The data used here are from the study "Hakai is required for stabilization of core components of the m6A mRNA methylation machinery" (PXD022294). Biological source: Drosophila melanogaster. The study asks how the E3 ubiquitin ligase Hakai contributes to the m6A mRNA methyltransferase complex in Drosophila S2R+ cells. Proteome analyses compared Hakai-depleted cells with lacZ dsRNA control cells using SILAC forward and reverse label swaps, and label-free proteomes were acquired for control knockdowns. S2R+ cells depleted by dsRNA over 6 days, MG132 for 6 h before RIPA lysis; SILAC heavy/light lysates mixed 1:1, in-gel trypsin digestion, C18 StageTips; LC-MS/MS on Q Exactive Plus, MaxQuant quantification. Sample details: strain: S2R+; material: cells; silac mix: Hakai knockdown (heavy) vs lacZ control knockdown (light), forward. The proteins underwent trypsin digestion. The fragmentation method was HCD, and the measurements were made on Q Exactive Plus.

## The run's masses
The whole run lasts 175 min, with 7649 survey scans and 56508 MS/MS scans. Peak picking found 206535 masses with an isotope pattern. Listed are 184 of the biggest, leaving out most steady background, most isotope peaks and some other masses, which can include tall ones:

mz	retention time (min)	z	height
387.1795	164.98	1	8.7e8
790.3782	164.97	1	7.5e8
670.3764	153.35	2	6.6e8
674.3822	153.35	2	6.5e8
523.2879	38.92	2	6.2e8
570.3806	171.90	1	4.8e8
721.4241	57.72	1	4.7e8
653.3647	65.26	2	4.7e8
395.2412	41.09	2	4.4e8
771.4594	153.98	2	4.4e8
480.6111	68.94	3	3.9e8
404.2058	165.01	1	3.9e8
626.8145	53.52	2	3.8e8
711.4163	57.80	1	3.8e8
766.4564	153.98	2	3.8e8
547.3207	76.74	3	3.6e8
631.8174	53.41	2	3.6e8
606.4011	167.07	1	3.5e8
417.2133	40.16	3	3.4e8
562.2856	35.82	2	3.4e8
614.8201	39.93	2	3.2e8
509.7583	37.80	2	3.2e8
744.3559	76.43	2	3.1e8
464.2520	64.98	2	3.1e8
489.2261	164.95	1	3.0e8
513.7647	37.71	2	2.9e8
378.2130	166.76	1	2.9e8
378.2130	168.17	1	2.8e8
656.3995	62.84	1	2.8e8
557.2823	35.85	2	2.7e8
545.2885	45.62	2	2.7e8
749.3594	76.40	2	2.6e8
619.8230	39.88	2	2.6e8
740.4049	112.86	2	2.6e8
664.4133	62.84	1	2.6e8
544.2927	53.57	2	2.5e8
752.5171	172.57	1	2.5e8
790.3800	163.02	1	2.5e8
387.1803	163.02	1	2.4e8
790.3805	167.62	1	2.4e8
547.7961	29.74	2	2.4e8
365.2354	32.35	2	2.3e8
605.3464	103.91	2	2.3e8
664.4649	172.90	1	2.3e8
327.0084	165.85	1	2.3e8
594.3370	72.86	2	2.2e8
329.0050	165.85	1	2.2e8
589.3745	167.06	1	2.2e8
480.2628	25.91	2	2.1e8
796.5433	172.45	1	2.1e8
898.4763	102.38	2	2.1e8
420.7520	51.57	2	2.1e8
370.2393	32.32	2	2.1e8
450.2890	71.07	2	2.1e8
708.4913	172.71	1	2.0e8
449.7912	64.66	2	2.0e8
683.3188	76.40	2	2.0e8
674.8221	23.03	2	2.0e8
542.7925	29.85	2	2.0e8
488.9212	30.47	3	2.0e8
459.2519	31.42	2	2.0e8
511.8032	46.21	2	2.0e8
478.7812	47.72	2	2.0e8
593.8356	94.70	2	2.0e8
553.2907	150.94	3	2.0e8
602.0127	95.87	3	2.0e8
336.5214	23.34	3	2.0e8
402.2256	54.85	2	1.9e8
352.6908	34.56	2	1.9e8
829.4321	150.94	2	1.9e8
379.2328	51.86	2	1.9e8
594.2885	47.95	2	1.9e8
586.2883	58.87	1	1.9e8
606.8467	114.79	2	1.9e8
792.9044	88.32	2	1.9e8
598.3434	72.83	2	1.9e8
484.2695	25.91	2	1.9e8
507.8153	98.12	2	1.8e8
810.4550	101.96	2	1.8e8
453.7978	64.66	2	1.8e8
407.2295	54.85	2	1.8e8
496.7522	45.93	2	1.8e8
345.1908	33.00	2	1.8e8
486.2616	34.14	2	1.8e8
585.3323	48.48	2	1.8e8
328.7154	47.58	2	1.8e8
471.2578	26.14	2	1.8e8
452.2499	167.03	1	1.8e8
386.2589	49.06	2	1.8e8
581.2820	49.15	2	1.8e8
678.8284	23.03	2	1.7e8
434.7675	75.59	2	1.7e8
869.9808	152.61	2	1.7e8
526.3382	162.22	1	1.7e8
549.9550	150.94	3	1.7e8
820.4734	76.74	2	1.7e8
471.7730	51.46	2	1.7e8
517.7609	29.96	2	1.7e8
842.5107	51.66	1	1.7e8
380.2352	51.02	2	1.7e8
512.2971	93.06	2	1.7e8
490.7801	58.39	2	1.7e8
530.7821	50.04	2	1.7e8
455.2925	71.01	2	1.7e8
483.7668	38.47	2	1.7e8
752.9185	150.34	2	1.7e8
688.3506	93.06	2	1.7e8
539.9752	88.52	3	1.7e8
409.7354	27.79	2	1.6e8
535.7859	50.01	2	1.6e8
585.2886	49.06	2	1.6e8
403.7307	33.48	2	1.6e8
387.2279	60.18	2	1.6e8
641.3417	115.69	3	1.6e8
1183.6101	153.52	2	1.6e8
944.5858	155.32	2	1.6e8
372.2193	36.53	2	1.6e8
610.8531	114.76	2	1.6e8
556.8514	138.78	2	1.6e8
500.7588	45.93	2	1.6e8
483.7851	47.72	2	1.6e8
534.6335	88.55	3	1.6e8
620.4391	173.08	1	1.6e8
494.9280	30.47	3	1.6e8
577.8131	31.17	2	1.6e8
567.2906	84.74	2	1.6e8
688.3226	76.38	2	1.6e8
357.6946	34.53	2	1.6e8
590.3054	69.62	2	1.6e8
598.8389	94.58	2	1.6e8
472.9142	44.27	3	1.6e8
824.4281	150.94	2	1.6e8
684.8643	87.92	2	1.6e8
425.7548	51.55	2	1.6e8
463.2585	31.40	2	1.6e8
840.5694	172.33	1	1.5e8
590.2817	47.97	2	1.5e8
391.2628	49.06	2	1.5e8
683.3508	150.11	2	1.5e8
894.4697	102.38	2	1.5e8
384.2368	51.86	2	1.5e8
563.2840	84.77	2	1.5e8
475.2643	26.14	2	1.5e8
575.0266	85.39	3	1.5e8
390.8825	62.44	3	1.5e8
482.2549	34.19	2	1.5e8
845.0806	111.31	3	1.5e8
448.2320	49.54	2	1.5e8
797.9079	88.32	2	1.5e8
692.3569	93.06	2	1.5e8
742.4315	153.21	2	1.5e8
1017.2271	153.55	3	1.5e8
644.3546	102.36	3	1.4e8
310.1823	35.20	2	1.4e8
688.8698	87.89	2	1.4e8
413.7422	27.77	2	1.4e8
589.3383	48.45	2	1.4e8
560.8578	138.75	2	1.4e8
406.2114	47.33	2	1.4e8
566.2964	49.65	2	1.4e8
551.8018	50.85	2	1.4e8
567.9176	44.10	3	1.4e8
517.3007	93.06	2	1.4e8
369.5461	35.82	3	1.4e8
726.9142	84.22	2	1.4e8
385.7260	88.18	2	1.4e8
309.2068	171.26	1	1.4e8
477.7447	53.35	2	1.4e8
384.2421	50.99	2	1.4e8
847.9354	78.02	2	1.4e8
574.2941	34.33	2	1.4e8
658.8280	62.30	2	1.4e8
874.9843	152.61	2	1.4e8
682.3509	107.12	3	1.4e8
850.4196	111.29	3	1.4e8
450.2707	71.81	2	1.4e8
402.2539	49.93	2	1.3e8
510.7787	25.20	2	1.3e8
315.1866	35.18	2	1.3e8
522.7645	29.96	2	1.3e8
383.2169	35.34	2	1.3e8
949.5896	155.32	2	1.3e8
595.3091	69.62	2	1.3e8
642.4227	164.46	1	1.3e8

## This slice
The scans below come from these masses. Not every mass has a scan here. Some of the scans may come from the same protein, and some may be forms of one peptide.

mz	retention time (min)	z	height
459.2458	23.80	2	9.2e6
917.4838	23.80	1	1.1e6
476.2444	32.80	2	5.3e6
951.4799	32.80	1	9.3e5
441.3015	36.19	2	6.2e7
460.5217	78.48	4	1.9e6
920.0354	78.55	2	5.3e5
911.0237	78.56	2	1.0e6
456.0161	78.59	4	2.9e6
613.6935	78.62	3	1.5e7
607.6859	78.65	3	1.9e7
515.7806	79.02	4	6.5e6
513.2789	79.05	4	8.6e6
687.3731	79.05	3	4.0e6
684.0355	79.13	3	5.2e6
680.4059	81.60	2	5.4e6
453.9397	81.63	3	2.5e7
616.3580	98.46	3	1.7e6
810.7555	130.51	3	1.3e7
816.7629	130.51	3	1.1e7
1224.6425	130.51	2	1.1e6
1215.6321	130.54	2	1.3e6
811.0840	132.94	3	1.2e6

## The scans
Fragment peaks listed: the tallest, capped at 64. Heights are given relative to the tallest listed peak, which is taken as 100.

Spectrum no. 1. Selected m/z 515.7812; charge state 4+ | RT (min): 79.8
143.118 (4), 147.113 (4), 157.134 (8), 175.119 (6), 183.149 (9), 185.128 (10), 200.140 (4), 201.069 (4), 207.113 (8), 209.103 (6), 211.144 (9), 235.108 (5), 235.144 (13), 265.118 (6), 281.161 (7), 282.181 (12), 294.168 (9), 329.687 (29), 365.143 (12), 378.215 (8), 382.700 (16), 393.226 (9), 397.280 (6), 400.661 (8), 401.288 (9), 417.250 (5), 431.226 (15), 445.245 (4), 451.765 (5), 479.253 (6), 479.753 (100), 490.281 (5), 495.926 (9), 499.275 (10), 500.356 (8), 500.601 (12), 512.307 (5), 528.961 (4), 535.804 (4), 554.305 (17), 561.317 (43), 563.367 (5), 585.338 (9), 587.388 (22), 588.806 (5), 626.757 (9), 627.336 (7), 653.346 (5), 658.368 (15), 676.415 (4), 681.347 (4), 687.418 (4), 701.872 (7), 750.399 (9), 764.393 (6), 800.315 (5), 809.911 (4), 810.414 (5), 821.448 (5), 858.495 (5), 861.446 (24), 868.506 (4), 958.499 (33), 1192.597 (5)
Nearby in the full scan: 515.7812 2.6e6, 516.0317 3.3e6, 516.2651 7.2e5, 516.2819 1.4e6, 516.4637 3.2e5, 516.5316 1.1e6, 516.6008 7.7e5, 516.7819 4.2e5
Possible identities:
1) ALAHPAPPLAYPPHDDVIR[Label:13C(6)15N(4)], 0.99
Source protein: 2-hydroxyacyl-CoA lyase (Hacl, Q7K3B7)
Peak identities:
397.280  y3
512.307  y4
627.336  y5
764.393  y6
382.700  y6(2+)
861.446  y7
431.226  y7(2+)
958.499  y8
479.753  y8(2+)
1192.597  y10
653.346  y11(2+)
701.872  y12(2+)
750.399  y13(2+)
500.601  y13(3+)
185.128  b2
393.226  b4
490.281  b5
561.317  b6
281.161  b6(2+)
658.368  b7
329.687  b7(2+)
378.215  b8(2+)
868.506  b9
157.134  a2
183.149  int PL-CO
207.113  int AY-CO
209.103  int AH
211.144  int PL
235.108  int AY
282.181  int PLA
445.245  int PLAY

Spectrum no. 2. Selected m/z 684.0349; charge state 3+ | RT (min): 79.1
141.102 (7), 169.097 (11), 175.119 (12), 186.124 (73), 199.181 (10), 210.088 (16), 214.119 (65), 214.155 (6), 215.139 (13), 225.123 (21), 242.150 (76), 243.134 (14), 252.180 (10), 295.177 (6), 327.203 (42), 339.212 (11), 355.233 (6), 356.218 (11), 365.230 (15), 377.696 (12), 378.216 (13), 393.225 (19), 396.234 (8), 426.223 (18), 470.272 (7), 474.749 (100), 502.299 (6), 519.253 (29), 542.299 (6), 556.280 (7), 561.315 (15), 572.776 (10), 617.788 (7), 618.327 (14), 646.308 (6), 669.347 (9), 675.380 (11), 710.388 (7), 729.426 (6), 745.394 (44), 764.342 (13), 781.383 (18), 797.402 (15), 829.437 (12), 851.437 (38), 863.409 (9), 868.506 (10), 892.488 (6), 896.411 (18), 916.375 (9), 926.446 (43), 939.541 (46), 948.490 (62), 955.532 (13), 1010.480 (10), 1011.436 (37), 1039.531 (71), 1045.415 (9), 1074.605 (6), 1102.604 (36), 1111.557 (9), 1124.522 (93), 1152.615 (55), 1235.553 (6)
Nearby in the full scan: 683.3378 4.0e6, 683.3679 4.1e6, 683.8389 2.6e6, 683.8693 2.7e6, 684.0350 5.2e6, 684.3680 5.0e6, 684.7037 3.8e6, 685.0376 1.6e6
Compared with scan 1, this peptide measures about 10.01 Da lighter. Shared peaks include that scan's b4, b6, b8(2+) and b9. Shifted by that mass, divided by the ion's charge: scan 1's y4 to 502.299, y6(2+) to 377.696, y7 to 851.437, y7(2+) to 426.223, y8 to 948.490.
Possible identities:
1) ALAHPAPPLAYPPHDDVIR, 0.99
Source protein: 2-hydroxyacyl-CoA lyase (Hacl, Q7K3B7)
Peak identities:
175.119  y1
502.299  y4
377.696  y6(2+)
851.437  y7
426.223  y7(2+)
948.490  y8
474.749  y8(2+)
1111.557  y9
556.280  y9(2+)
745.394  y13(2+)
829.437  y15(2+)
393.225  b4
561.315  b6
378.216  b8(2+)
868.506  b9
939.541  b10
470.272  b10(2+)
1102.604  b11
365.230  a4
1074.605  a11
542.299  int PPLAY

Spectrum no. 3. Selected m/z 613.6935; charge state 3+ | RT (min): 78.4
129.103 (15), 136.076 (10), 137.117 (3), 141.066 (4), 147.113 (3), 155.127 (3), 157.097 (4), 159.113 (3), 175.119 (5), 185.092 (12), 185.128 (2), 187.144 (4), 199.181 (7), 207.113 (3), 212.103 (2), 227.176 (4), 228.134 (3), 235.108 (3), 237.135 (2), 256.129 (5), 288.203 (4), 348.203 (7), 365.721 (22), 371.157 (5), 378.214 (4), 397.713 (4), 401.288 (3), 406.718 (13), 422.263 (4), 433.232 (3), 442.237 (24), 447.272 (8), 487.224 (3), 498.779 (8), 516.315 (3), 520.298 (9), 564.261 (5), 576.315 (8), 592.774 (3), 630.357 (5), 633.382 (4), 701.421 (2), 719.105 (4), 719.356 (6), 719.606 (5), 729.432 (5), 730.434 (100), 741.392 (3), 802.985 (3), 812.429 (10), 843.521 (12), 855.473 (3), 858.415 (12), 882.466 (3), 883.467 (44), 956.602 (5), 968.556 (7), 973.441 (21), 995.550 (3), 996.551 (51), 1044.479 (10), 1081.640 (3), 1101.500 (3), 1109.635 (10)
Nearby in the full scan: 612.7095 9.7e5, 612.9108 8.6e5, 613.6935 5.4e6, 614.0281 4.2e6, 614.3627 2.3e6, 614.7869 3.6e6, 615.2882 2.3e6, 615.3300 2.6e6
Possible identities:
1) YAAR[Label:13C(6)15N(4)]PATAALIPLHVEK[Label:13C(6)15N(2)], 0.99
Source protein: 2-hydroxyacyl-CoA lyase (Hacl, Q7K3B7)
Peak identities:
155.127  y1
520.298  y4
633.382  y5
730.434  y6
365.721  y6(2+)
843.521  y7
422.263  y7(2+)
956.602  y8
802.985  y15(2+)
235.108  b2
741.392  b7
812.429  b8
406.718  b8(2+)
883.467  b9
442.237  b9(2+)
996.551  b10
498.779  b10(2+)
1109.635  b11
137.117  y1-H2O
397.713  b8-H2O(2+)
433.232  b9-H2O(2+)
207.113  a2
855.473  a9
968.556  a10
1081.640  a11
185.128  int AL
199.181  int LI-CO
227.176  int LI
237.135  int HV
348.203  int PLH
447.272  int PLHV
576.315  int PLHVE
136.076  imm(Y)

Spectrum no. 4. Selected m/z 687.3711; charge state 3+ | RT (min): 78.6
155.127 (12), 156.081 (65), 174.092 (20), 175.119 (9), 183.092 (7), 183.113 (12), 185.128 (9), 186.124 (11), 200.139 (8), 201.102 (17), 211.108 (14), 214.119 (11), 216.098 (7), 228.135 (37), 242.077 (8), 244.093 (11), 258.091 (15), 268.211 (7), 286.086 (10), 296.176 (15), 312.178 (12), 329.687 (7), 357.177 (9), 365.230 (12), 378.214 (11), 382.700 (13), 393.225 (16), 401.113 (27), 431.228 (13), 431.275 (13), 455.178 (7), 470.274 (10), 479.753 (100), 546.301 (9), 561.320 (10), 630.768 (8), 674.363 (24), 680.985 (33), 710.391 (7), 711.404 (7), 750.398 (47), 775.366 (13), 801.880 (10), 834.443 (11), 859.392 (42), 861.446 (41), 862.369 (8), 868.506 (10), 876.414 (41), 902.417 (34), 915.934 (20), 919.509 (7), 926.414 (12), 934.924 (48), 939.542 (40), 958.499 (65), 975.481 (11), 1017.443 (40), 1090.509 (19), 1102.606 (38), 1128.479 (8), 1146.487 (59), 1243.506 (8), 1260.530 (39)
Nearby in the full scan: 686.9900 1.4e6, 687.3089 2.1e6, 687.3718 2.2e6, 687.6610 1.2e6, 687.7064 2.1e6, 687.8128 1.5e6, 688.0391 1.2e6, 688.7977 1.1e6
Same neutral mass as scan 1, at another charge. Recurring here: scan 1's b8(2+), b9, y6(2+), y7, y7(2+), y8, y8(2+) and y13(2+).
Possible identities:
1) ALAHPAPPLAYPPHDDVIR[Label:13C(6)15N(4)], 0.99
Source protein: 2-hydroxyacyl-CoA lyase (Hacl, Q7K3B7)
Peak identities:
382.700  y6(2+)
861.446  y7
431.228  y7(2+)
958.499  y8
479.753  y8(2+)
750.398  y13(2+)
834.443  y15(2+)
185.128  b2
393.225  b4
561.320  b6
329.687  b7(2+)
378.214  b8(2+)
868.506  b9
939.542  b10
470.274  b10(2+)
1102.606  b11
365.230  a4

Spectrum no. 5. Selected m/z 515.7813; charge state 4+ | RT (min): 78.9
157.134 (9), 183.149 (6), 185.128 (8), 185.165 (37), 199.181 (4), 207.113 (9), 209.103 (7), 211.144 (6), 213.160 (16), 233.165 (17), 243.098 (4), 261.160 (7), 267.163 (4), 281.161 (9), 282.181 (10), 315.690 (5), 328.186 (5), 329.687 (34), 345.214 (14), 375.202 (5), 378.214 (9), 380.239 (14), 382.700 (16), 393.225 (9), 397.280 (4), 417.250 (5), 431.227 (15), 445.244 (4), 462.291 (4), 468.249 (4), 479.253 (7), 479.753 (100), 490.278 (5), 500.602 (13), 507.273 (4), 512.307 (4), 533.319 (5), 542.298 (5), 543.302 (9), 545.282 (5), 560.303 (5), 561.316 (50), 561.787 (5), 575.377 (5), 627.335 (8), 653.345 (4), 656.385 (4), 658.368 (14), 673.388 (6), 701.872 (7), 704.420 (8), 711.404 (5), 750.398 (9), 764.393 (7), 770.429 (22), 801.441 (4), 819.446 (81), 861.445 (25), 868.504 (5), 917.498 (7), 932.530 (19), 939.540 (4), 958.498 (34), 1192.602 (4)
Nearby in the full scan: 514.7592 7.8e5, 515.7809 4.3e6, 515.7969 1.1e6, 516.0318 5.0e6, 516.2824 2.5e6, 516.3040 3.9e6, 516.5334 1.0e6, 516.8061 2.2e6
Same precursor as scan 1. Shared peaks include scan 1's y7(2+), y8, y8(2+), y10, y11(2+), y12(2+), y13(2+) and y13(3+).
Possible identities:
1) ALAHPAPPLAYPPHDDVIR[Label:13C(6)15N(4)], 0.99
Source protein: 2-hydroxyacyl-CoA lyase (Hacl, Q7K3B7)
Peak identities:
397.280  y3
512.307  y4
627.335  y5
764.393  y6
382.700  y6(2+)
861.445  y7
431.227  y7(2+)
958.498  y8
479.753  y8(2+)
1192.602  y10
653.345  y11(2+)
701.872  y12(2+)
468.249  y12(3+)
750.398  y13(2+)
500.602  y13(3+)
185.128  b2
393.225  b4
490.278  b5
561.316  b6
281.161  b6(2+)
658.368  b7
329.687  b7(2+)
378.214  b8(2+)
868.504  b9
939.540  b10
543.302  b6-H2O
157.134  a2
533.319  a6
183.149  int PL-CO
185.165  int VI-CO
209.103  int AH
211.144  int PL
213.160  int VI
282.181  int PLA
328.186  int DVI
445.244  int PLAY
542.298  int PPLAY

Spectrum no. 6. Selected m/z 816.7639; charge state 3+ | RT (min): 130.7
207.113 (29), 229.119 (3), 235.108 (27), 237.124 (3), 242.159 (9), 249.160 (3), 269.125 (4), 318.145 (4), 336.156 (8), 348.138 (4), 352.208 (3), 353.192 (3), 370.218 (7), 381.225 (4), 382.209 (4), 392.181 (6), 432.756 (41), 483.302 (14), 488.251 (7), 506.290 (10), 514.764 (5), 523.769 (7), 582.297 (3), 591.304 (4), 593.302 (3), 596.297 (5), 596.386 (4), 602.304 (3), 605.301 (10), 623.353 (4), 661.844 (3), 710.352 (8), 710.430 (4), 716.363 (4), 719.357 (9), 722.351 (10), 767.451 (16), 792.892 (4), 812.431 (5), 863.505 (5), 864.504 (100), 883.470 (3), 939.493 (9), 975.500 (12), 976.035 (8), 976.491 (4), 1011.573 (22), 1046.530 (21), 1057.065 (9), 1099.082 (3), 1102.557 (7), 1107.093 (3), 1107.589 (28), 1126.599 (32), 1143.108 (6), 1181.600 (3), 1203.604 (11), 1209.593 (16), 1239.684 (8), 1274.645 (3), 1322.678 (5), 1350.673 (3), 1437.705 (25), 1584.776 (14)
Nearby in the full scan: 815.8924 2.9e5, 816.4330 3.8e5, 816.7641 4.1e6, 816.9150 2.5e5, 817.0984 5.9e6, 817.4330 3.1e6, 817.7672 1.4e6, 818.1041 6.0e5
Possible identities:
1) YATYGR[Label:13C(6)15N(4)]PGVAYLDFPGNILQSK[Label:13C(6)15N(2)], 0.99
Source protein: 2-hydroxyacyl-CoA lyase (Hacl, Q7K3B7)
Peak identities:
242.159  y2
370.218  y3
483.302  y4
596.386  y5
710.430  y6
767.451  y7
864.504  y8
432.756  y8(2+)
1011.573  y9
506.290  y9(2+)
1126.599  y10
1239.684  y11
1057.065  y19(2+)
1107.589  y20(2+)
1143.108  y21(2+)
235.108  b2
336.156  b3
722.351  b6
975.500  b9
488.251  b9(2+)
1046.530  b10
523.769  b10(2+)
1209.593  b11
605.301  b11(2+)
1322.678  b12
661.844  b12(2+)
1437.705  b13
719.357  b13(2+)
1584.776  b14
792.892  b14(2+)
352.208  y3-H2O
353.192  y3-NH3
1099.082  y20-NH3(2+)
318.145  b3-H2O
514.764  b10-H2O(2+)
596.297  b11-H2O(2+)
710.352  b13-H2O(2+)
207.113  a2
1181.600  a11
229.119  int LD
269.125  int PGN
382.209  int PGNI
392.181  int YLD
623.353  int PGNILQ

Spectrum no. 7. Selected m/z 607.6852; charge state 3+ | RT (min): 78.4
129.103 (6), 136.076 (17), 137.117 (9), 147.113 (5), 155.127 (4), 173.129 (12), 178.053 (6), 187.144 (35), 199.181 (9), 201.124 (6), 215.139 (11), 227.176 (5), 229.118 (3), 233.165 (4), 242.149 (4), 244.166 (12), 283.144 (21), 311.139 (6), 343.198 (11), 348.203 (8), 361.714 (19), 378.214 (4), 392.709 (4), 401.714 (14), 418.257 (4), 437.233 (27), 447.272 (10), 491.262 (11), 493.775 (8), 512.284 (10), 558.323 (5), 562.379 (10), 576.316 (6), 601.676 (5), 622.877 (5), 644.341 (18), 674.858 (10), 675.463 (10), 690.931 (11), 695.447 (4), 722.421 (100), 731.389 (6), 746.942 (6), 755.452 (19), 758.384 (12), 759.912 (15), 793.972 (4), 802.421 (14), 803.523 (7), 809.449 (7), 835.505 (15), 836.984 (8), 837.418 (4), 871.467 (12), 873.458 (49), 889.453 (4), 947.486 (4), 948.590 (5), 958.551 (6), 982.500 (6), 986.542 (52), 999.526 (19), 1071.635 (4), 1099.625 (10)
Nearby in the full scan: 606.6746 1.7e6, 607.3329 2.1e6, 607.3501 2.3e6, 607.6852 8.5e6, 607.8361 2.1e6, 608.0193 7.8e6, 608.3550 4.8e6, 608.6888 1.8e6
Possible identities:
1) YAARPATAALIPLHVEK, 0.99
Source protein: 2-hydroxyacyl-CoA lyase (Hacl, Q7K3B7)
Peak identities:
147.113  y1
512.284  y4
722.421  y6
361.714  y6(2+)
835.505  y7
418.257  y7(2+)
948.590  y8
793.972  y15(2+)
731.389  b7
802.421  b8
401.714  b8(2+)
873.458  b9
437.233  b9(2+)
986.542  b10
493.775  b10(2+)
1099.625  b11
129.103  y1-H2O
622.877  y12-H2O(2+)
392.709  b8-H2O(2+)
958.551  a10
1071.635  a11
601.676  p-H2O(3+)
199.181  int LI-CO
201.124  int VE-CO
227.176  int LI
229.118  int VE
348.203  int PLH
447.272  int PLHV
576.316  int PLHVE
136.076  imm(Y)

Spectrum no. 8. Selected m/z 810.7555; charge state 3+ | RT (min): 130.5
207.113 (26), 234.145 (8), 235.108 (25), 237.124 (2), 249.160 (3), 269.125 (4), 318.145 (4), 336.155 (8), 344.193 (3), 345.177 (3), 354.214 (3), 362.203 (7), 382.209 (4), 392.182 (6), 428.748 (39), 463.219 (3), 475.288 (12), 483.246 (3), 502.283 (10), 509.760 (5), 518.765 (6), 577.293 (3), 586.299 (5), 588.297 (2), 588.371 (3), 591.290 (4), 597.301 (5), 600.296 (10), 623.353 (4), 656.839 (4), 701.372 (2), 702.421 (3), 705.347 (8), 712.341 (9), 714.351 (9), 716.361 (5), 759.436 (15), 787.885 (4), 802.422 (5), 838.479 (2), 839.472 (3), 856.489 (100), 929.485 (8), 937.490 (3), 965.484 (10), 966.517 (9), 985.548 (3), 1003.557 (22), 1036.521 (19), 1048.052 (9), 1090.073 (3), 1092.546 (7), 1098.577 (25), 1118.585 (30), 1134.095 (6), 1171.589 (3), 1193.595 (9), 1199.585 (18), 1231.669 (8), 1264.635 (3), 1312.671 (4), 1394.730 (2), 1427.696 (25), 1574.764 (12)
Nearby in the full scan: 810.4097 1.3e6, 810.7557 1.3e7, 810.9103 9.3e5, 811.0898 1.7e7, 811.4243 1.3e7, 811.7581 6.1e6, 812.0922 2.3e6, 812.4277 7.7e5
Compared with scan 6, this peptide measures about 18.03 Da lighter. Recurring here: scan 6's b2 and b3. Shifted by that mass, divided by the ion's charge: that scan's y19(2+) to 1048.052, y20(2+) to 1098.577, y21(2+) to 1134.095.
Possible identities:
1) YATYGRPGVAYLDFPGNILQSK, 0.99
Source protein: 2-hydroxyacyl-CoA lyase (Hacl, Q7K3B7)
Peak identities:
234.145  y2
362.203  y3
475.288  y4
588.371  y5
702.421  y6
759.436  y7
856.489  y8
428.748  y8(2+)
1003.557  y9
502.283  y9(2+)
1118.585  y10
1231.669  y11
1394.730  y12
966.517  y18(2+)
1048.052  y19(2+)
1098.577  y20(2+)
1134.095  y21(2+)
235.108  b2
336.155  b3
712.341  b6
965.484  b9
483.246  b9(2+)
1036.521  b10
518.765  b10(2+)
1199.585  b11
600.296  b11(2+)
1312.671  b12
656.839  b12(2+)
1427.696  b13
714.351  b13(2+)
1574.764  b14
787.885  b14(2+)
344.193  y3-H2O
345.177  y3-NH3
838.479  y8-H2O
985.548  y9-H2O
802.422  y15-H2O(2+)
318.145  b3-H2O
509.760  b10-H2O(2+)
591.290  b11-H2O(2+)
705.347  b13-H2O(2+)
207.113  a2
937.490  a9
1171.589  a11
269.125  int PGN
382.209  int PGNI
392.182  int YLD
463.219  int AYLD
623.353  int PGNILQ

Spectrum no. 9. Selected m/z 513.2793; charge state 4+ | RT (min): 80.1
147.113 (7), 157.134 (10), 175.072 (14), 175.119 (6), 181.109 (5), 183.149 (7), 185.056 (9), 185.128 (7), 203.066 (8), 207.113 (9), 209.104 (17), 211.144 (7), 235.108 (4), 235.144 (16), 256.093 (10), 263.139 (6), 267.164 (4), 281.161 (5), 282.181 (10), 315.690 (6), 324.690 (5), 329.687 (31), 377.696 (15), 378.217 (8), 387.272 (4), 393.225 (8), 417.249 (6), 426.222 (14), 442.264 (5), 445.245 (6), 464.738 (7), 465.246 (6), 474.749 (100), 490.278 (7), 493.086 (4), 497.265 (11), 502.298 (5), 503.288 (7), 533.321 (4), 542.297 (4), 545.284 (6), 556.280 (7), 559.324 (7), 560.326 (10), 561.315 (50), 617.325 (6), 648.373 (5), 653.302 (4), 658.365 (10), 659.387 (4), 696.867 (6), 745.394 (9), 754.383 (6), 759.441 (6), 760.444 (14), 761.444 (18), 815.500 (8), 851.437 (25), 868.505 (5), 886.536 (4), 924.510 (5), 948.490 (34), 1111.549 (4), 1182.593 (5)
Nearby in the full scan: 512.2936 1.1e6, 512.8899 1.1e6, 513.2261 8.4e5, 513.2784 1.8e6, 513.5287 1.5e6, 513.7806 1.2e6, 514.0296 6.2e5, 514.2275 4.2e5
Same neutral mass as scan 2, in a different charge state. Recurring here: scan 2's y6(2+), y7, y7(2+), y8, y8(2+), y9, y9(2+) and y13(2+).
Possible identities:
1) ALAHPAPPLAYPPHDDVIR, 0.99
Source protein: 2-hydroxyacyl-CoA lyase (Hacl, Q7K3B7)
Peak identities:
175.119  y1
387.272  y3
502.298  y4
617.325  y5
754.383  y6
377.696  y6(2+)
851.437  y7
426.222  y7(2+)
948.490  y8
474.749  y8(2+)
1111.549  y9
556.280  y9(2+)
1182.593  y10
696.867  y12(2+)
745.394  y13(2+)
497.265  y13(3+)
185.128  b2
393.225  b4
490.278  b5
561.315  b6
281.161  b6(2+)
658.365  b7
329.687  b7(2+)
378.217  b8(2+)
868.505  b9
157.134  a2
533.321  a6
181.109  int AH-CO
183.149  int PL-CO
207.113  int AY-CO
209.104  int AH
211.144  int PL
235.108  int AY
282.181  int PLA
445.245  int PLAY
542.297  int PPLAY

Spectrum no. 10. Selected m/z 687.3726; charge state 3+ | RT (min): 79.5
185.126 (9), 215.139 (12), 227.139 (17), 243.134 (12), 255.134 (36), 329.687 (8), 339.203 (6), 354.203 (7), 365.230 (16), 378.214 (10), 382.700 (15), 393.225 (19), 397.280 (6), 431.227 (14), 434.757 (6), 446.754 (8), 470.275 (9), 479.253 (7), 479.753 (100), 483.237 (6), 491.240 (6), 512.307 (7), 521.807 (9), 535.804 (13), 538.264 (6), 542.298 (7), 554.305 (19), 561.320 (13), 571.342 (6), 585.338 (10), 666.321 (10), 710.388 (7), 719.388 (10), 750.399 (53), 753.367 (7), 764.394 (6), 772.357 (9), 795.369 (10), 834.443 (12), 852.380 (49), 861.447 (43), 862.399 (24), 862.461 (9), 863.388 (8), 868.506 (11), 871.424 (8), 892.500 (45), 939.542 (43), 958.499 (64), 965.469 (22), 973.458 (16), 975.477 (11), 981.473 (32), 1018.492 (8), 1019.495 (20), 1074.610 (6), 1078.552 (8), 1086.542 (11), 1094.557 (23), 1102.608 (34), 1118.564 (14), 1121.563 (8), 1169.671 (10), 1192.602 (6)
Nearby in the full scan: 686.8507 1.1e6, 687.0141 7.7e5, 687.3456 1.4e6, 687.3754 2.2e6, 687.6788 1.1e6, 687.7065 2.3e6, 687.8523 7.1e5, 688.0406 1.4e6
Same neutral mass as scan 5, in a different charge state. Shared peaks include that scan's y6, y6(2+), y7, y7(2+), y8, y8(2+), y10 and y13(2+).
Possible identities:
1) ALAHPAPPLAYPPHDDVIR[Label:13C(6)15N(4)], 0.99
Source protein: 2-hydroxyacyl-CoA lyase (Hacl, Q7K3B7)
Peak identities:
397.280  y3
512.307  y4
764.394  y6
382.700  y6(2+)
861.447  y7
431.227  y7(2+)
958.499  y8
479.753  y8(2+)
1121.563  y9
1192.602  y10
750.399  y13(2+)
834.443  y15(2+)
185.126  b2
393.225  b4
561.320  b6
329.687  b7(2+)
378.214  b8(2+)
868.506  b9
434.757  b9(2+)
939.542  b10
470.275  b10(2+)
1102.608  b11
365.230  a4
1074.610  a11
542.298  int PPLAY

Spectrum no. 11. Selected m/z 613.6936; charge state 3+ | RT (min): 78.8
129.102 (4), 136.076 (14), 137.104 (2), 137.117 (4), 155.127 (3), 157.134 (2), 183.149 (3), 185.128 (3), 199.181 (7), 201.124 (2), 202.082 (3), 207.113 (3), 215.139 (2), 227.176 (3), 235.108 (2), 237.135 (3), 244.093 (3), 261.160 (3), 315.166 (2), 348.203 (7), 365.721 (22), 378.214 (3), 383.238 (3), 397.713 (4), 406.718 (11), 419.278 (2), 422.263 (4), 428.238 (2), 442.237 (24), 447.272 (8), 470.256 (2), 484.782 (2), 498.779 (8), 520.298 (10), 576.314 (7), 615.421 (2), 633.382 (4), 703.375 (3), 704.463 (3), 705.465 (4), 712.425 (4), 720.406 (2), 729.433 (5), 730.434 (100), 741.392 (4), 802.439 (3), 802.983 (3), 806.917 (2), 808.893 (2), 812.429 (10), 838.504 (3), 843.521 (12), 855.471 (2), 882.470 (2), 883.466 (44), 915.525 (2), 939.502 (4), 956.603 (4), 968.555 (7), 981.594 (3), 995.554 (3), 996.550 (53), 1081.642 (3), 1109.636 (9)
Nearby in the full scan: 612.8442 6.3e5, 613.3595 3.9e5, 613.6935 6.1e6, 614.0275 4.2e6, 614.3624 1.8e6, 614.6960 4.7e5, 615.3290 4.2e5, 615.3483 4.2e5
The same precursor as scan 3 and at about the same time. Recurring here: that scan's y4, y5, y6, y6(2+), y7, y7(2+), y8 and y15(2+).
Possible identities:
1) YAAR[Label:13C(6)15N(4)]PATAALIPLHVEK[Label:13C(6)15N(2)], 0.99
Source protein: 2-hydroxyacyl-CoA lyase (Hacl, Q7K3B7)
Peak identities:
155.127  y1
383.238  y3
520.298  y4
633.382  y5
730.434  y6
365.721  y6(2+)
843.521  y7
422.263  y7(2+)
956.603  y8
802.983  y15(2+)
838.504  y16(2+)
235.108  b2
741.392  b7
812.429  b8
406.718  b8(2+)
883.466  b9
442.237  b9(2+)
996.550  b10
498.779  b10(2+)
1109.636  b11
137.117  y1-H2O
712.425  y6-H2O
1081.642  y10-NH3
397.713  b8-H2O(2+)
720.406  b14-NH3(2+)
207.113  a2
855.471  a9
968.555  a10
157.134  int AL-CO
185.128  int AL
199.181  int LI-CO
227.176  int LI
237.135  int HV
315.166  int ATAA
348.203  int PLH
447.272  int PLHV
576.314  int PLHVE
136.076  imm(Y)

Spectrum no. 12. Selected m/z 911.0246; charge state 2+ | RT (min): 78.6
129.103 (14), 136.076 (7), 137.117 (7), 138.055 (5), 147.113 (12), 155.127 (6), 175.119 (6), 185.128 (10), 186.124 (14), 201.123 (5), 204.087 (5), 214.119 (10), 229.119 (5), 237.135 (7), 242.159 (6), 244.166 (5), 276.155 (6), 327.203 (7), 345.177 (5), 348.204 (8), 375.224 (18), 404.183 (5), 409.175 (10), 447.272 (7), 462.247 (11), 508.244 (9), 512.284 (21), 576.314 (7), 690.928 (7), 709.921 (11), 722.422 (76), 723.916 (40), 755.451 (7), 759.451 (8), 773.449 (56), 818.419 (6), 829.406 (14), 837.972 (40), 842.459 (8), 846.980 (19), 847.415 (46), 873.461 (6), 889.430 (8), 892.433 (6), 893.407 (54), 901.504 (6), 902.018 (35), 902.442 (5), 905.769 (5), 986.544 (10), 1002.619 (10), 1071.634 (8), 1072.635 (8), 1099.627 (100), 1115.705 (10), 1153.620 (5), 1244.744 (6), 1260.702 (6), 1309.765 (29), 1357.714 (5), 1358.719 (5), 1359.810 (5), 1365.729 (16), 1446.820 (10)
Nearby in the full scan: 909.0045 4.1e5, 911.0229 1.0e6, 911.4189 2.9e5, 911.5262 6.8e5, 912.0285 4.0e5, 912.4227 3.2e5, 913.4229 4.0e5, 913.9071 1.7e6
Same neutral mass as scan 7, at another charge and at about the same time. The peaks in common include that scan's b9, b10, b11, y1, y4 and y6.
Possible identities:
1) YAARPATAALIPLHVEK, 0.99
Source protein: 2-hydroxyacyl-CoA lyase (Hacl, Q7K3B7)
Peak identities:
147.113  y1
276.155  y2
375.224  y3
512.284  y4
722.422  y6
1359.810  y13
462.247  b4
873.461  b9
986.544  b10
1099.627  b11
1309.765  b13
1446.820  b14
723.916  b14(2+)
773.449  b15(2+)
837.972  b16(2+)
129.103  y1-H2O
1244.744  y12-H2O
1071.634  a11
902.018  p-H2O(2+)
185.128  int AL
201.123  int VE-CO
229.119  int VE
237.135  int HV
348.204  int PLH
447.272  int PLHV
576.314  int PLHVE
136.076  imm(Y)
1072.635  a11 13C

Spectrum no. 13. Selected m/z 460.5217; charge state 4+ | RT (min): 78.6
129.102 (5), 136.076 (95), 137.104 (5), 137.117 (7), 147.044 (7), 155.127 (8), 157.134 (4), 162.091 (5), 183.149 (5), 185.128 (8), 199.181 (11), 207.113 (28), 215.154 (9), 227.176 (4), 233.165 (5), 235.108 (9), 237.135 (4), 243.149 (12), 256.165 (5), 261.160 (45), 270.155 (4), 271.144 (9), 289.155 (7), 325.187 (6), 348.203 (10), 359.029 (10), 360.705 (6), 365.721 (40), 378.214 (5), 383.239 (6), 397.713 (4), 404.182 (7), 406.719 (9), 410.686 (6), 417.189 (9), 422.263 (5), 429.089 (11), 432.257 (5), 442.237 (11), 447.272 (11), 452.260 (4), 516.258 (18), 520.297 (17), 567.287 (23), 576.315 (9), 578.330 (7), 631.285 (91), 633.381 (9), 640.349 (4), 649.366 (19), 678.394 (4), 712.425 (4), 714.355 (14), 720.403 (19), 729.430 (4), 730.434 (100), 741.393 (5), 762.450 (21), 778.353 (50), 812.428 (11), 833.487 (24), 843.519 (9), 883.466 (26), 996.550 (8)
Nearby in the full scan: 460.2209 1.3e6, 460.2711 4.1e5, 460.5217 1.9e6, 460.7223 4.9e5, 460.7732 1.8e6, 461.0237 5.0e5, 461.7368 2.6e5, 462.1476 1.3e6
Same neutral mass as scan 3, in a different charge state and at about the same time. The peaks in common include that scan's b10, y1, y4, y5, y6, y6(2+), y7 and y7(2+).
Possible identities:
1) YAAR[Label:13C(6)15N(4)]PATAALIPLHVEK[Label:13C(6)15N(2)], 0.99
Source protein: 2-hydroxyacyl-CoA lyase (Hacl, Q7K3B7)
Peak identities:
155.127  y1
383.239  y3
520.297  y4
633.381  y5
730.434  y6
365.721  y6(2+)
843.519  y7
422.263  y7(2+)
235.108  b2
640.349  b6
741.393  b7
812.428  b8
406.719  b8(2+)
883.466  b9
442.237  b9(2+)
996.550  b10
137.117  y1-H2O
712.425  y6-H2O
397.713  b8-H2O(2+)
720.403  b14-NH3(2+)
207.113  a2
157.134  int AL-CO
185.128  int AL
199.181  int LI-CO
227.176  int LI
237.135  int HV
256.165  int AAL
348.203  int PLH
447.272  int PLHV
576.315  int PLHVE
136.076  imm(Y)

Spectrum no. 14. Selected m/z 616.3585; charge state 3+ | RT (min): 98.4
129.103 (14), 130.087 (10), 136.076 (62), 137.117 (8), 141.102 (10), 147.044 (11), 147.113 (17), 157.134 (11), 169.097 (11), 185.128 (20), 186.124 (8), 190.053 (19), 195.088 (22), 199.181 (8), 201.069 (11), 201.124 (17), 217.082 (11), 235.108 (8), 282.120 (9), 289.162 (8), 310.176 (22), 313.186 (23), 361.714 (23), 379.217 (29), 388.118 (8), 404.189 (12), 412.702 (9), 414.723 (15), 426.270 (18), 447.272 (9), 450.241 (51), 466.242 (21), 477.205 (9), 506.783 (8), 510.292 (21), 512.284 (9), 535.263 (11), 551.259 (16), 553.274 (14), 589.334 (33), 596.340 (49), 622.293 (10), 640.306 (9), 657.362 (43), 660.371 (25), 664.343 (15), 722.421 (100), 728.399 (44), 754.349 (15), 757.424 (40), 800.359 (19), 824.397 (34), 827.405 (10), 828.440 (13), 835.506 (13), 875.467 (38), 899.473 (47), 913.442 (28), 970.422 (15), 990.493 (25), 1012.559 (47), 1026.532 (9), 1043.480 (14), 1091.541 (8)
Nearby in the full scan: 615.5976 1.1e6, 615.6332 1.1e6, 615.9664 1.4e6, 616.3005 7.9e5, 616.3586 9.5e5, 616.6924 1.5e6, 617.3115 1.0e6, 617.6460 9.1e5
Possible identities: no peptide assigned

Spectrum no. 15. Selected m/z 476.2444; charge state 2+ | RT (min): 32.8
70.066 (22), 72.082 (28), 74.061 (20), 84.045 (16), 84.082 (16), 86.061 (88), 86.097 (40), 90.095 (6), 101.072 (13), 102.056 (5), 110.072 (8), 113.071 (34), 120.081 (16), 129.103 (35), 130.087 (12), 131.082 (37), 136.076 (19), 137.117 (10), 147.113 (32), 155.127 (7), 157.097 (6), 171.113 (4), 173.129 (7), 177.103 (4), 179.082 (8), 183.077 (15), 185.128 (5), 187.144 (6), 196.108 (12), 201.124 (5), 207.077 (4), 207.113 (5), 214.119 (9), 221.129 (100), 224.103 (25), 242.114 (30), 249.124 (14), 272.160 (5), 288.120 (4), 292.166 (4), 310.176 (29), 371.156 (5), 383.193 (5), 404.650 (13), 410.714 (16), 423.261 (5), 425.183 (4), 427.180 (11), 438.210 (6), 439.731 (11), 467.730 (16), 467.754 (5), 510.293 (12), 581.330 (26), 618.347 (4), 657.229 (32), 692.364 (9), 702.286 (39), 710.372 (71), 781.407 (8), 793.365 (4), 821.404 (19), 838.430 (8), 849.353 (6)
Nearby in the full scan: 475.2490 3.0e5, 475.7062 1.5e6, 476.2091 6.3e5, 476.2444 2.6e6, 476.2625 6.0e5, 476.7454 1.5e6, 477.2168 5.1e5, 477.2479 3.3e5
Possible identities:
1) [Acetyl]-AQEASIYK, 0.90
Source protein: 2-hydroxyacyl-CoA lyase (Hacl, Q7K3B7)
Peak identities:
147.113  y1
310.176  y2
423.261  y3
510.293  y4
581.330  y5
710.372  y6
838.430  y7
242.114  b2
371.156  b3
129.103  y1-H2O
130.087  y1-NH3
292.166  y2-H2O
692.364  y6-H2O
821.404  y7-NH3
410.714  y7-H2O(2+)
224.103  b2-H2O
86.061  a1
214.119  a2
467.730  p-NH3(2+)
173.129  int SI-CO
201.124  int SI
272.160  int ASI
288.120  int EAS
84.045  imm(E-H2O)
84.082  imm(K-NH3)
86.097  imm(L/I)
101.072  imm(Q)
102.056  imm(E)
136.076  imm(Y)

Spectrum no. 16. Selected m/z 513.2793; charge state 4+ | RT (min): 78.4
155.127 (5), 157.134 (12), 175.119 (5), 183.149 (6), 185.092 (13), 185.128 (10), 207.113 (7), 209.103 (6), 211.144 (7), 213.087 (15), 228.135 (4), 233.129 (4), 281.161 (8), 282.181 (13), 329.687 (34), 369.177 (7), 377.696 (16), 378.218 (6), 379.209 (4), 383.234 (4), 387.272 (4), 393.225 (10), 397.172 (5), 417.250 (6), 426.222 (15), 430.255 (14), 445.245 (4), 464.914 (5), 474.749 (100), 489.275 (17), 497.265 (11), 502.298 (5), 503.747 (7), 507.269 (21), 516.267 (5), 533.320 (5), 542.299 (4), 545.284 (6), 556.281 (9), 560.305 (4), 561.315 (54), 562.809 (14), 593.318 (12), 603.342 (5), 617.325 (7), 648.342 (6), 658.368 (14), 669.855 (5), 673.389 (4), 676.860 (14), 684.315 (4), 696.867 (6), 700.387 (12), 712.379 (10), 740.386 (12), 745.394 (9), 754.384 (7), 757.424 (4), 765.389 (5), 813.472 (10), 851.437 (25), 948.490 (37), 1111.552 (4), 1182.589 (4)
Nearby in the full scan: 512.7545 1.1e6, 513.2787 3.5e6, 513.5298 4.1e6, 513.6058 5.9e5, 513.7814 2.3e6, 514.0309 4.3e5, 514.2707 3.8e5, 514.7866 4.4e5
The same precursor as scan 9, but 2 min earlier. Recurring here: that scan's y8, y8(2+), y9, y9(2+), y10, y12(2+), y13(2+) and y13(3+).
Possible identities:
1) ALAHPAPPLAYPPHDDVIR, 0.99
Source protein: 2-hydroxyacyl-CoA lyase (Hacl, Q7K3B7)
Peak identities:
175.119  y1
387.272  y3
502.298  y4
617.325  y5
754.384  y6
377.696  y6(2+)
851.437  y7
426.222  y7(2+)
948.490  y8
474.749  y8(2+)
1111.552  y9
556.281  y9(2+)
1182.589  y10
648.342  y11(2+)
696.867  y12(2+)
464.914  y12(3+)
745.394  y13(2+)
497.265  y13(3+)
185.128  b2
393.225  b4
561.315  b6
281.161  b6(2+)
658.368  b7
329.687  b7(2+)
378.218  b8(2+)
157.134  a2
533.320  a6
183.149  int PL-CO
209.103  int AH
211.144  int PL
282.181  int PLA
445.245  int PLAY
542.299  int PPLAY

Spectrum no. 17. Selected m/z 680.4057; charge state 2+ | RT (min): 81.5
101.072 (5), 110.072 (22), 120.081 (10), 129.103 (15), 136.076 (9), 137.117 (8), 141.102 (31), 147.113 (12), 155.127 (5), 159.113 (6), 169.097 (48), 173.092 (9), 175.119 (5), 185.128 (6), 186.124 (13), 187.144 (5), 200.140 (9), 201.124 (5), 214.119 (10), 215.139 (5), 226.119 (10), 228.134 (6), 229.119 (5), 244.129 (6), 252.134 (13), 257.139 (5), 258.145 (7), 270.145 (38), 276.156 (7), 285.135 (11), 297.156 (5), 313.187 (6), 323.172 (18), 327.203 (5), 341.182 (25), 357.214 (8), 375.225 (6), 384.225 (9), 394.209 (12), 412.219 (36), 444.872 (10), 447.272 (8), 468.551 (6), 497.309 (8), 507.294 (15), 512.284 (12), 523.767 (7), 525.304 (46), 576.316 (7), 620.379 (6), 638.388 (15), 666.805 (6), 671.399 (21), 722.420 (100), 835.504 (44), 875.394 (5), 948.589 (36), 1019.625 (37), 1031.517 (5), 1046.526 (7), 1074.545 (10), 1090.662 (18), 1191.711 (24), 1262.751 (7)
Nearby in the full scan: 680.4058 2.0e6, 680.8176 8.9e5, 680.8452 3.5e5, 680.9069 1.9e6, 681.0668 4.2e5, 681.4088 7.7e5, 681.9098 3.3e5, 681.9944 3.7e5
Compared with scan 7, this peptide measures about 461.24 Da lighter. The peaks in common include that scan's y1, y4, y6, y7 and y8. Moved by the same mass: that scan's b7 to 270.145 (b3 here), b8 to 341.182 (b4 here), b9 to 412.219 (b5 here), b10 to 525.304 (b6 here), b11 to 638.388 (b7 here).
Possible identities:
1) PATAALIPLHVEK, 0.99
Source protein: 2-hydroxyacyl-CoA lyase (Hacl, Q7K3B7)
Peak identities:
147.113  y1
276.156  y2
375.225  y3
512.284  y4
722.420  y6
835.504  y7
948.589  y8
1019.625  y9
1090.662  y10
1191.711  y11
1262.751  y12
169.097  b2
270.145  b3
341.182  b4
412.219  b5
525.304  b6
638.388  b7
129.103  y1-H2O
258.145  y2-H2O
357.214  y3-H2O
252.134  b3-H2O
323.172  b4-H2O
394.209  b5-H2O
507.294  b6-H2O
620.379  b7-H2O
141.102  a2
313.187  a4
384.225  a5
497.309  a6
671.399  p-H2O(2+)
173.092  int AT
185.128  int AL
201.124  int VE-CO
226.119  int ATA-H2O
229.119  int VE
244.129  int ATA
447.272  int PLHV
576.316  int PLHVE
110.072  imm(H)

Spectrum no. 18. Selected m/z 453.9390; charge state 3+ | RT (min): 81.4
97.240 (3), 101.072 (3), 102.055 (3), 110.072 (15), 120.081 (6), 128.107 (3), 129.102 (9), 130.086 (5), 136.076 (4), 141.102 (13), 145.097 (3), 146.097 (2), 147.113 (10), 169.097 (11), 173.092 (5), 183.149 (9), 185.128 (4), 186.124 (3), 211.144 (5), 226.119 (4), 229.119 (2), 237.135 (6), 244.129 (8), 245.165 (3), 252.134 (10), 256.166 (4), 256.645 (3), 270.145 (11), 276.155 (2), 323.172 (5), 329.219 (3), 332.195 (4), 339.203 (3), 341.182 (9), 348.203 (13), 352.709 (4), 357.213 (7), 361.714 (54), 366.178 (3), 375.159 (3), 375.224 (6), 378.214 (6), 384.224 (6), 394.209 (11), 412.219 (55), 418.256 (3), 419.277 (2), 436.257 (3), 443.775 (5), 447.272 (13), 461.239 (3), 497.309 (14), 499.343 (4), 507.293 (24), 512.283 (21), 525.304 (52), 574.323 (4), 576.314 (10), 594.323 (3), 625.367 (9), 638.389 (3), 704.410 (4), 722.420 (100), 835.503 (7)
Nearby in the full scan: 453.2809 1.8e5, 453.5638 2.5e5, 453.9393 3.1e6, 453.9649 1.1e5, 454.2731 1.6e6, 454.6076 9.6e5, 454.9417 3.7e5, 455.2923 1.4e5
Same neutral mass as scan 17, in a different charge state and at about the same time. The peaks in common include that scan's b6, b7, y1, y2, y3, y4, y6 and y7.
Possible identities:
1) PATAALIPLHVEK, 0.99
Source protein: 2-hydroxyacyl-CoA lyase (Hacl, Q7K3B7)
Peak identities:
147.113  y1
276.155  y2
375.224  y3
512.283  y4
256.645  y4(2+)
625.367  y5
722.420  y6
361.714  y6(2+)
835.503  y7
418.256  y7(2+)
169.097  b2
270.145  b3
341.182  b4
412.219  b5
525.304  b6
638.389  b7
129.102  y1-H2O
130.086  y1-NH3
357.213  y3-H2O
704.410  y6-H2O
352.709  y6-H2O(2+)
252.134  b3-H2O
323.172  b4-H2O
394.209  b5-H2O
507.293  b6-H2O
141.102  a2
384.224  a5
497.309  a6
145.097  int AT-CO
173.092  int AT
183.149  int IP-CO
185.128  int AL
211.144  int IP
226.119  int ATA-H2O
229.119  int VE
237.135  int HV
244.129  int ATA
256.166  int AAL
348.203  int PLH
366.178  int HVE
447.272  int PLHV
576.314  int PLHVE
102.055  imm(E)
110.072  imm(H)

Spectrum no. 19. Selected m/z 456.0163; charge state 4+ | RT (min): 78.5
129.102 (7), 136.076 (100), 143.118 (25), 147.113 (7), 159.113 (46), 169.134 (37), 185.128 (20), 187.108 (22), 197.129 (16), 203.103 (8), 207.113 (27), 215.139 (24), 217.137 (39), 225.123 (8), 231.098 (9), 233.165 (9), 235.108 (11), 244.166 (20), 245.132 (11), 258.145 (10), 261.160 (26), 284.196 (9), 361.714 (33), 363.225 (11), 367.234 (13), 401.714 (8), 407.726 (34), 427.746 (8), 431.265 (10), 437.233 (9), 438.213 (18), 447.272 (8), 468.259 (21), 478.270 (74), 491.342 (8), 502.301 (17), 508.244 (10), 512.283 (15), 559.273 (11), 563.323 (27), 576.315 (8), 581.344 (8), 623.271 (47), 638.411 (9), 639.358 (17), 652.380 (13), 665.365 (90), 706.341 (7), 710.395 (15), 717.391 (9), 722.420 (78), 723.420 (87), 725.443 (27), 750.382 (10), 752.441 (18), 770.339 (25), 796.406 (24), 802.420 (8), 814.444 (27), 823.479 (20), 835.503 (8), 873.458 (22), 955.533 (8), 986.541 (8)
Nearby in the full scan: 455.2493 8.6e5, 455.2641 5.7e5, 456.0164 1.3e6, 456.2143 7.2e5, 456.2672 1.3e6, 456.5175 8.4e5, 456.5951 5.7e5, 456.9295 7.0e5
The same neutral mass as scan 12, in a different charge state and at about the same time. Shared peaks include that scan's b9, b10, y1, y4 and y6.
Possible identities:
1) YAARPATAALIPLHVEK, 0.90
Source protein: 2-hydroxyacyl-CoA lyase (Hacl, Q7K3B7)
Peak identities:
147.113  y1
512.283  y4
722.420  y6
361.714  y6(2+)
835.503  y7
235.108  b2
802.420  b8
401.714  b8(2+)
873.458  b9
437.233  b9(2+)
986.541  b10
129.102  y1-H2O
258.145  y2-H2O
207.113  a2
447.272  int PLHV
576.315  int PLHVE
136.076  imm(Y)

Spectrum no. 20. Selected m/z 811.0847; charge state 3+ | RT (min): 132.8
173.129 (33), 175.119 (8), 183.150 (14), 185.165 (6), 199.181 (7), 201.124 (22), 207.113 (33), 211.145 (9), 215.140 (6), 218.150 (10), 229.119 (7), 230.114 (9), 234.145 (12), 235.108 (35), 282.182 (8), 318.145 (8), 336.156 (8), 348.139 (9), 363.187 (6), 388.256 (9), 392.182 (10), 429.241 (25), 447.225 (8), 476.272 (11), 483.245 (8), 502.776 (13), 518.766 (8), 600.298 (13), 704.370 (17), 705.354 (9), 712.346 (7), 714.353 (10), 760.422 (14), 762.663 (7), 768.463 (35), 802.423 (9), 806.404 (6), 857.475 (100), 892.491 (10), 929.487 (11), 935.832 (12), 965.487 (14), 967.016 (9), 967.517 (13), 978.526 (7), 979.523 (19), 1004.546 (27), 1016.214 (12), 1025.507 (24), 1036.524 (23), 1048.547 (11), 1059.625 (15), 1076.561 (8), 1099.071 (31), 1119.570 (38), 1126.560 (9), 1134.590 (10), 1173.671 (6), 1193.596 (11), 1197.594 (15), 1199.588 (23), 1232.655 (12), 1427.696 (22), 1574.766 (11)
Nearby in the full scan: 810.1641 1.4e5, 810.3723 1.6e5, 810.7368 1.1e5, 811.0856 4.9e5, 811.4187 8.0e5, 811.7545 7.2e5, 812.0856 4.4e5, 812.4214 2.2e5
Relative to scan 8, the neutral mass is about 0.99 Da heavier. The peaks in common include that scan's b10, b10(2+), b11, b11(2+), b13, b13(2+), b14 and y2. Moved by the same mass, divided by the ion's charge: scan 8's y3 to 363.187, y4 to 476.272, y7 to 760.422, y8 to 857.475, y8(2+) to 429.241.
Possible identities:
1) YATYGRPGVAYLDFPGNILQ[Deamidated]SK, 0.99
Source protein: 2-hydroxyacyl-CoA lyase (Hacl, Q7K3B7)
Peak identities:
234.145  y2
363.187  y3
476.272  y4
760.422  y7
857.475  y8
429.241  y8(2+)
1004.546  y9
502.776  y9(2+)
1119.570  y10
1232.655  y11
967.016  y18(2+)
1048.547  y19(2+)
1099.071  y20(2+)
1134.590  y21(2+)
235.108  b2
336.156  b3
712.346  b6
965.487  b9
483.245  b9(2+)
1036.524  b10
518.766  b10(2+)
1199.588  b11
600.298  b11(2+)
1427.696  b13
714.353  b13(2+)
1574.766  b14
318.145  b3-H2O
705.354  b13-H2O(2+)
207.113  a2
201.124  int LD-CO
229.119  int LD
392.182  int YLD
967.517  y18(2+) 13C

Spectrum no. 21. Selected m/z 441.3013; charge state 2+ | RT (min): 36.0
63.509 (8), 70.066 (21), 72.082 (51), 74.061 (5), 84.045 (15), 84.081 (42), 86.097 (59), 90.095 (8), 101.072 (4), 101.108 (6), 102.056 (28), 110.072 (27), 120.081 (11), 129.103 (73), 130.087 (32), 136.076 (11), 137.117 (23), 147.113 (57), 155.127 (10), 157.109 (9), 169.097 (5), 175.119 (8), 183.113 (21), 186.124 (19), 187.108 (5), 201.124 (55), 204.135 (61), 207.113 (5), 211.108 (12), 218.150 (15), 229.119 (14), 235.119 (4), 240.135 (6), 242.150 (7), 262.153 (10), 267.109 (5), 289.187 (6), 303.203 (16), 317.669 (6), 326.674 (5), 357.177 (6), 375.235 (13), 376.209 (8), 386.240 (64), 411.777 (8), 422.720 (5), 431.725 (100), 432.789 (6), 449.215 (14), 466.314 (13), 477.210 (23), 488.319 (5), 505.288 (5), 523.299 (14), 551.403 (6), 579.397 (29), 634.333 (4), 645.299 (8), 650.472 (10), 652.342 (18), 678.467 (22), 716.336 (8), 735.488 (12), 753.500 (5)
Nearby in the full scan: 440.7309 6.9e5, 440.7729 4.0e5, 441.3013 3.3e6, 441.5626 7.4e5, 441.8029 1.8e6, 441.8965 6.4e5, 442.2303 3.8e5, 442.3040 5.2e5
Possible identities:
1) RPLVIVGK, 0.99
Source protein: 2-hydroxyacyl-CoA lyase (Hacl, Q7K3B7)
Peak identities:
147.113  y1
204.135  y2
303.203  y3
466.314  b4
579.397  b5
678.467  b6
735.488  b7
129.103  y1-H2O
130.087  y1-NH3
186.124  y2-H2O
187.108  y2-NH3
551.403  a5
650.472  a6
432.789  p-NH3(2+)
70.066  imm(P)
72.082  imm(V)
84.081  imm(K-NH3)
86.097  imm(L/I)
101.108  imm(K)

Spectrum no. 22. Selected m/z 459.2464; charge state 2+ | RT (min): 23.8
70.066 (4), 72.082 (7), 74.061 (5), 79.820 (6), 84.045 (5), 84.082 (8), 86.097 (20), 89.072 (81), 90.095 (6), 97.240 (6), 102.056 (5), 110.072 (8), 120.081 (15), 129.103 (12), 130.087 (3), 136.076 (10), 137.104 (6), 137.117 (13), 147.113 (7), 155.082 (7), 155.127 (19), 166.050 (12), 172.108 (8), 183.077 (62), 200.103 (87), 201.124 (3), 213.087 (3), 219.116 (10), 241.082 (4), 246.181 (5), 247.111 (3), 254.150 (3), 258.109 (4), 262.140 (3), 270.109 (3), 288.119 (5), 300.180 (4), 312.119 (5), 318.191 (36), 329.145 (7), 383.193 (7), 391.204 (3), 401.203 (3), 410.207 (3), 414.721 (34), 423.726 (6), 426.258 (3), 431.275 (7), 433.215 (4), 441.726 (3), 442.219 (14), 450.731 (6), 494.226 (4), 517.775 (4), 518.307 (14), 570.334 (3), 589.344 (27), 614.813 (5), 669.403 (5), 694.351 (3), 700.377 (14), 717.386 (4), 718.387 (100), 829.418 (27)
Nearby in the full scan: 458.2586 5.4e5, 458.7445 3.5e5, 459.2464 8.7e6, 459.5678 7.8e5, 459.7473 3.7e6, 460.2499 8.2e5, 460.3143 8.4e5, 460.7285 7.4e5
Possible identities:
1) AQEASIYK[Label:13C(6)15N(2)], 0.99
Source protein: 2-hydroxyacyl-CoA lyase (Hacl, Q7K3B7)
Peak identities:
155.127  y1
318.191  y2
431.275  y3
518.307  y4
589.344  y5
718.387  y6
423.726  y7(2+)
200.103  b2
329.145  b3
137.117  y1-H2O
300.180  y2-H2O
700.377  y6-H2O
829.418  y7-NH3
414.721  y7-H2O(2+)
183.077  b2-NH3
312.119  b3-NH3
172.108  a2
450.731  p-NH3(2+)
201.124  int SI
258.109  int QE
270.109  int EAS-H2O
288.119  int EAS
401.203  int EASI
84.045  imm(E-H2O)
86.097  imm(L/I)
102.056  imm(E)
136.076  imm(Y)

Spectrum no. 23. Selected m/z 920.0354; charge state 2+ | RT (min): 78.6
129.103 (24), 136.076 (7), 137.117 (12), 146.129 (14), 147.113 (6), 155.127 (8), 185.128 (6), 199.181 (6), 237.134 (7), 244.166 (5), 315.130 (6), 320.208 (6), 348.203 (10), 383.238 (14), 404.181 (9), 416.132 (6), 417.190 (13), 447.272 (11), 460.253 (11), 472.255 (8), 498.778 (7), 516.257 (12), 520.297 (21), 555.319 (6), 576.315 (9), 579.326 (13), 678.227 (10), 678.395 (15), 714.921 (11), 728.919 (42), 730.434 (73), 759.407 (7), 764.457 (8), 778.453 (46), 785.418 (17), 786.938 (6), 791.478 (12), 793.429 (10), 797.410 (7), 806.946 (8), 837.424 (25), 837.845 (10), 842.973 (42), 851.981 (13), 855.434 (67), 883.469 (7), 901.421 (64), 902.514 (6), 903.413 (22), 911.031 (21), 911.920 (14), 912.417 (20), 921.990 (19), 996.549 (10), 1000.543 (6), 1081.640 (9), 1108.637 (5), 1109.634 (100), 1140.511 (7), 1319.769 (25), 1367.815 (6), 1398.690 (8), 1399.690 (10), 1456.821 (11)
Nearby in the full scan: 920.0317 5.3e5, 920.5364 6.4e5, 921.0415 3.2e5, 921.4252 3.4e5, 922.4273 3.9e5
Same neutral mass as scan 13, in a different charge state and at about the same time. Shared peaks include scan 13's b9, b10, y1, y3, y4 and y6.
Possible identities:
1) YAAR[Label:13C(6)15N(4)]PATAALIPLHVEK[Label:13C(6)15N(2)], 0.99
Source protein: 2-hydroxyacyl-CoA lyase (Hacl, Q7K3B7)
Peak identities:
155.127  y1
383.238  y3
520.297  y4
730.434  y6
1367.815  y13
472.255  b4
883.469  b9
996.549  b10
498.778  b10(2+)
1109.634  b11
555.319  b11(2+)
1319.769  b13
1456.821  b14
728.919  b14(2+)
778.453  b15(2+)
842.973  b16(2+)
137.117  y1-H2O
1081.640  y10-NH3
911.031  p-H2O(2+)
185.128  int AL
237.134  int HV
348.203  int PLH
447.272  int PLHV
576.315  int PLHVE
136.076  imm(Y)

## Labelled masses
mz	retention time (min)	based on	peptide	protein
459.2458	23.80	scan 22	AQEASIYK[Label:13C(6)15N(2)]	Hacl
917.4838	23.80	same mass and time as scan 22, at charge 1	AQEASIYK[Label:13C(6)15N(2)]	Hacl
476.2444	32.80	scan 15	[Acetyl]-AQEASIYK	Hacl
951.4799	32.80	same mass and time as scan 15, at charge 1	[Acetyl]-AQEASIYK	Hacl
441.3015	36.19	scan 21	RPLVIVGK	Hacl
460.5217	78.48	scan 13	YAAR[Label:13C(6)15N(4)]PATAALIPLHVEK[Label:13C(6)15N(2)]	Hacl
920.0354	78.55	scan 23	YAAR[Label:13C(6)15N(4)]PATAALIPLHVEK[Label:13C(6)15N(2)]	Hacl
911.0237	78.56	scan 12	YAARPATAALIPLHVEK	Hacl
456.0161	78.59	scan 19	YAARPATAALIPLHVEK	Hacl
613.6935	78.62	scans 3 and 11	YAAR[Label:13C(6)15N(4)]PATAALIPLHVEK[Label:13C(6)15N(2)]	Hacl
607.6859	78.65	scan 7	YAARPATAALIPLHVEK	Hacl
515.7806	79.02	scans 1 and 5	ALAHPAPPLAYPPHDDVIR[Label:13C(6)15N(4)]	Hacl
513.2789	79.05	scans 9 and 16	ALAHPAPPLAYPPHDDVIR	Hacl
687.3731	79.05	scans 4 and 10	ALAHPAPPLAYPPHDDVIR[Label:13C(6)15N(4)]	Hacl
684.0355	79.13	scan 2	ALAHPAPPLAYPPHDDVIR	Hacl
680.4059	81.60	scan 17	PATAALIPLHVEK	Hacl
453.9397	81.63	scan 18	PATAALIPLHVEK	Hacl
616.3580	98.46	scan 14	unassigned	-
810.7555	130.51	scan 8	YATYGRPGVAYLDFPGNILQSK	Hacl
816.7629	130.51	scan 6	YATYGR[Label:13C(6)15N(4)]PGVAYLDFPGNILQSK[Label:13C(6)15N(2)]	Hacl
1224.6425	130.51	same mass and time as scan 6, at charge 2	YATYGR[Label:13C(6)15N(4)]PGVAYLDFPGNILQSK[Label:13C(6)15N(2)]	Hacl
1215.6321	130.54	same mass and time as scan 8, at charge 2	YATYGRPGVAYLDFPGNILQSK	Hacl
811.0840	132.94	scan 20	YATYGRPGVAYLDFPGNILQ[Deamidated]SK	Hacl

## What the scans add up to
- Scans 1, 2, 3, 4, 5, 6, 7, 8, 9, 10, 11, 12, 13, 15, 16, 17, 18, 19, 20, 21, 22 and 23: 6 peptides of 2-hydroxyacyl-CoA lyase (Hacl, Q7K3B7). These scans cover residues 127-143, 147-195 and 205-212 of its 568 residues.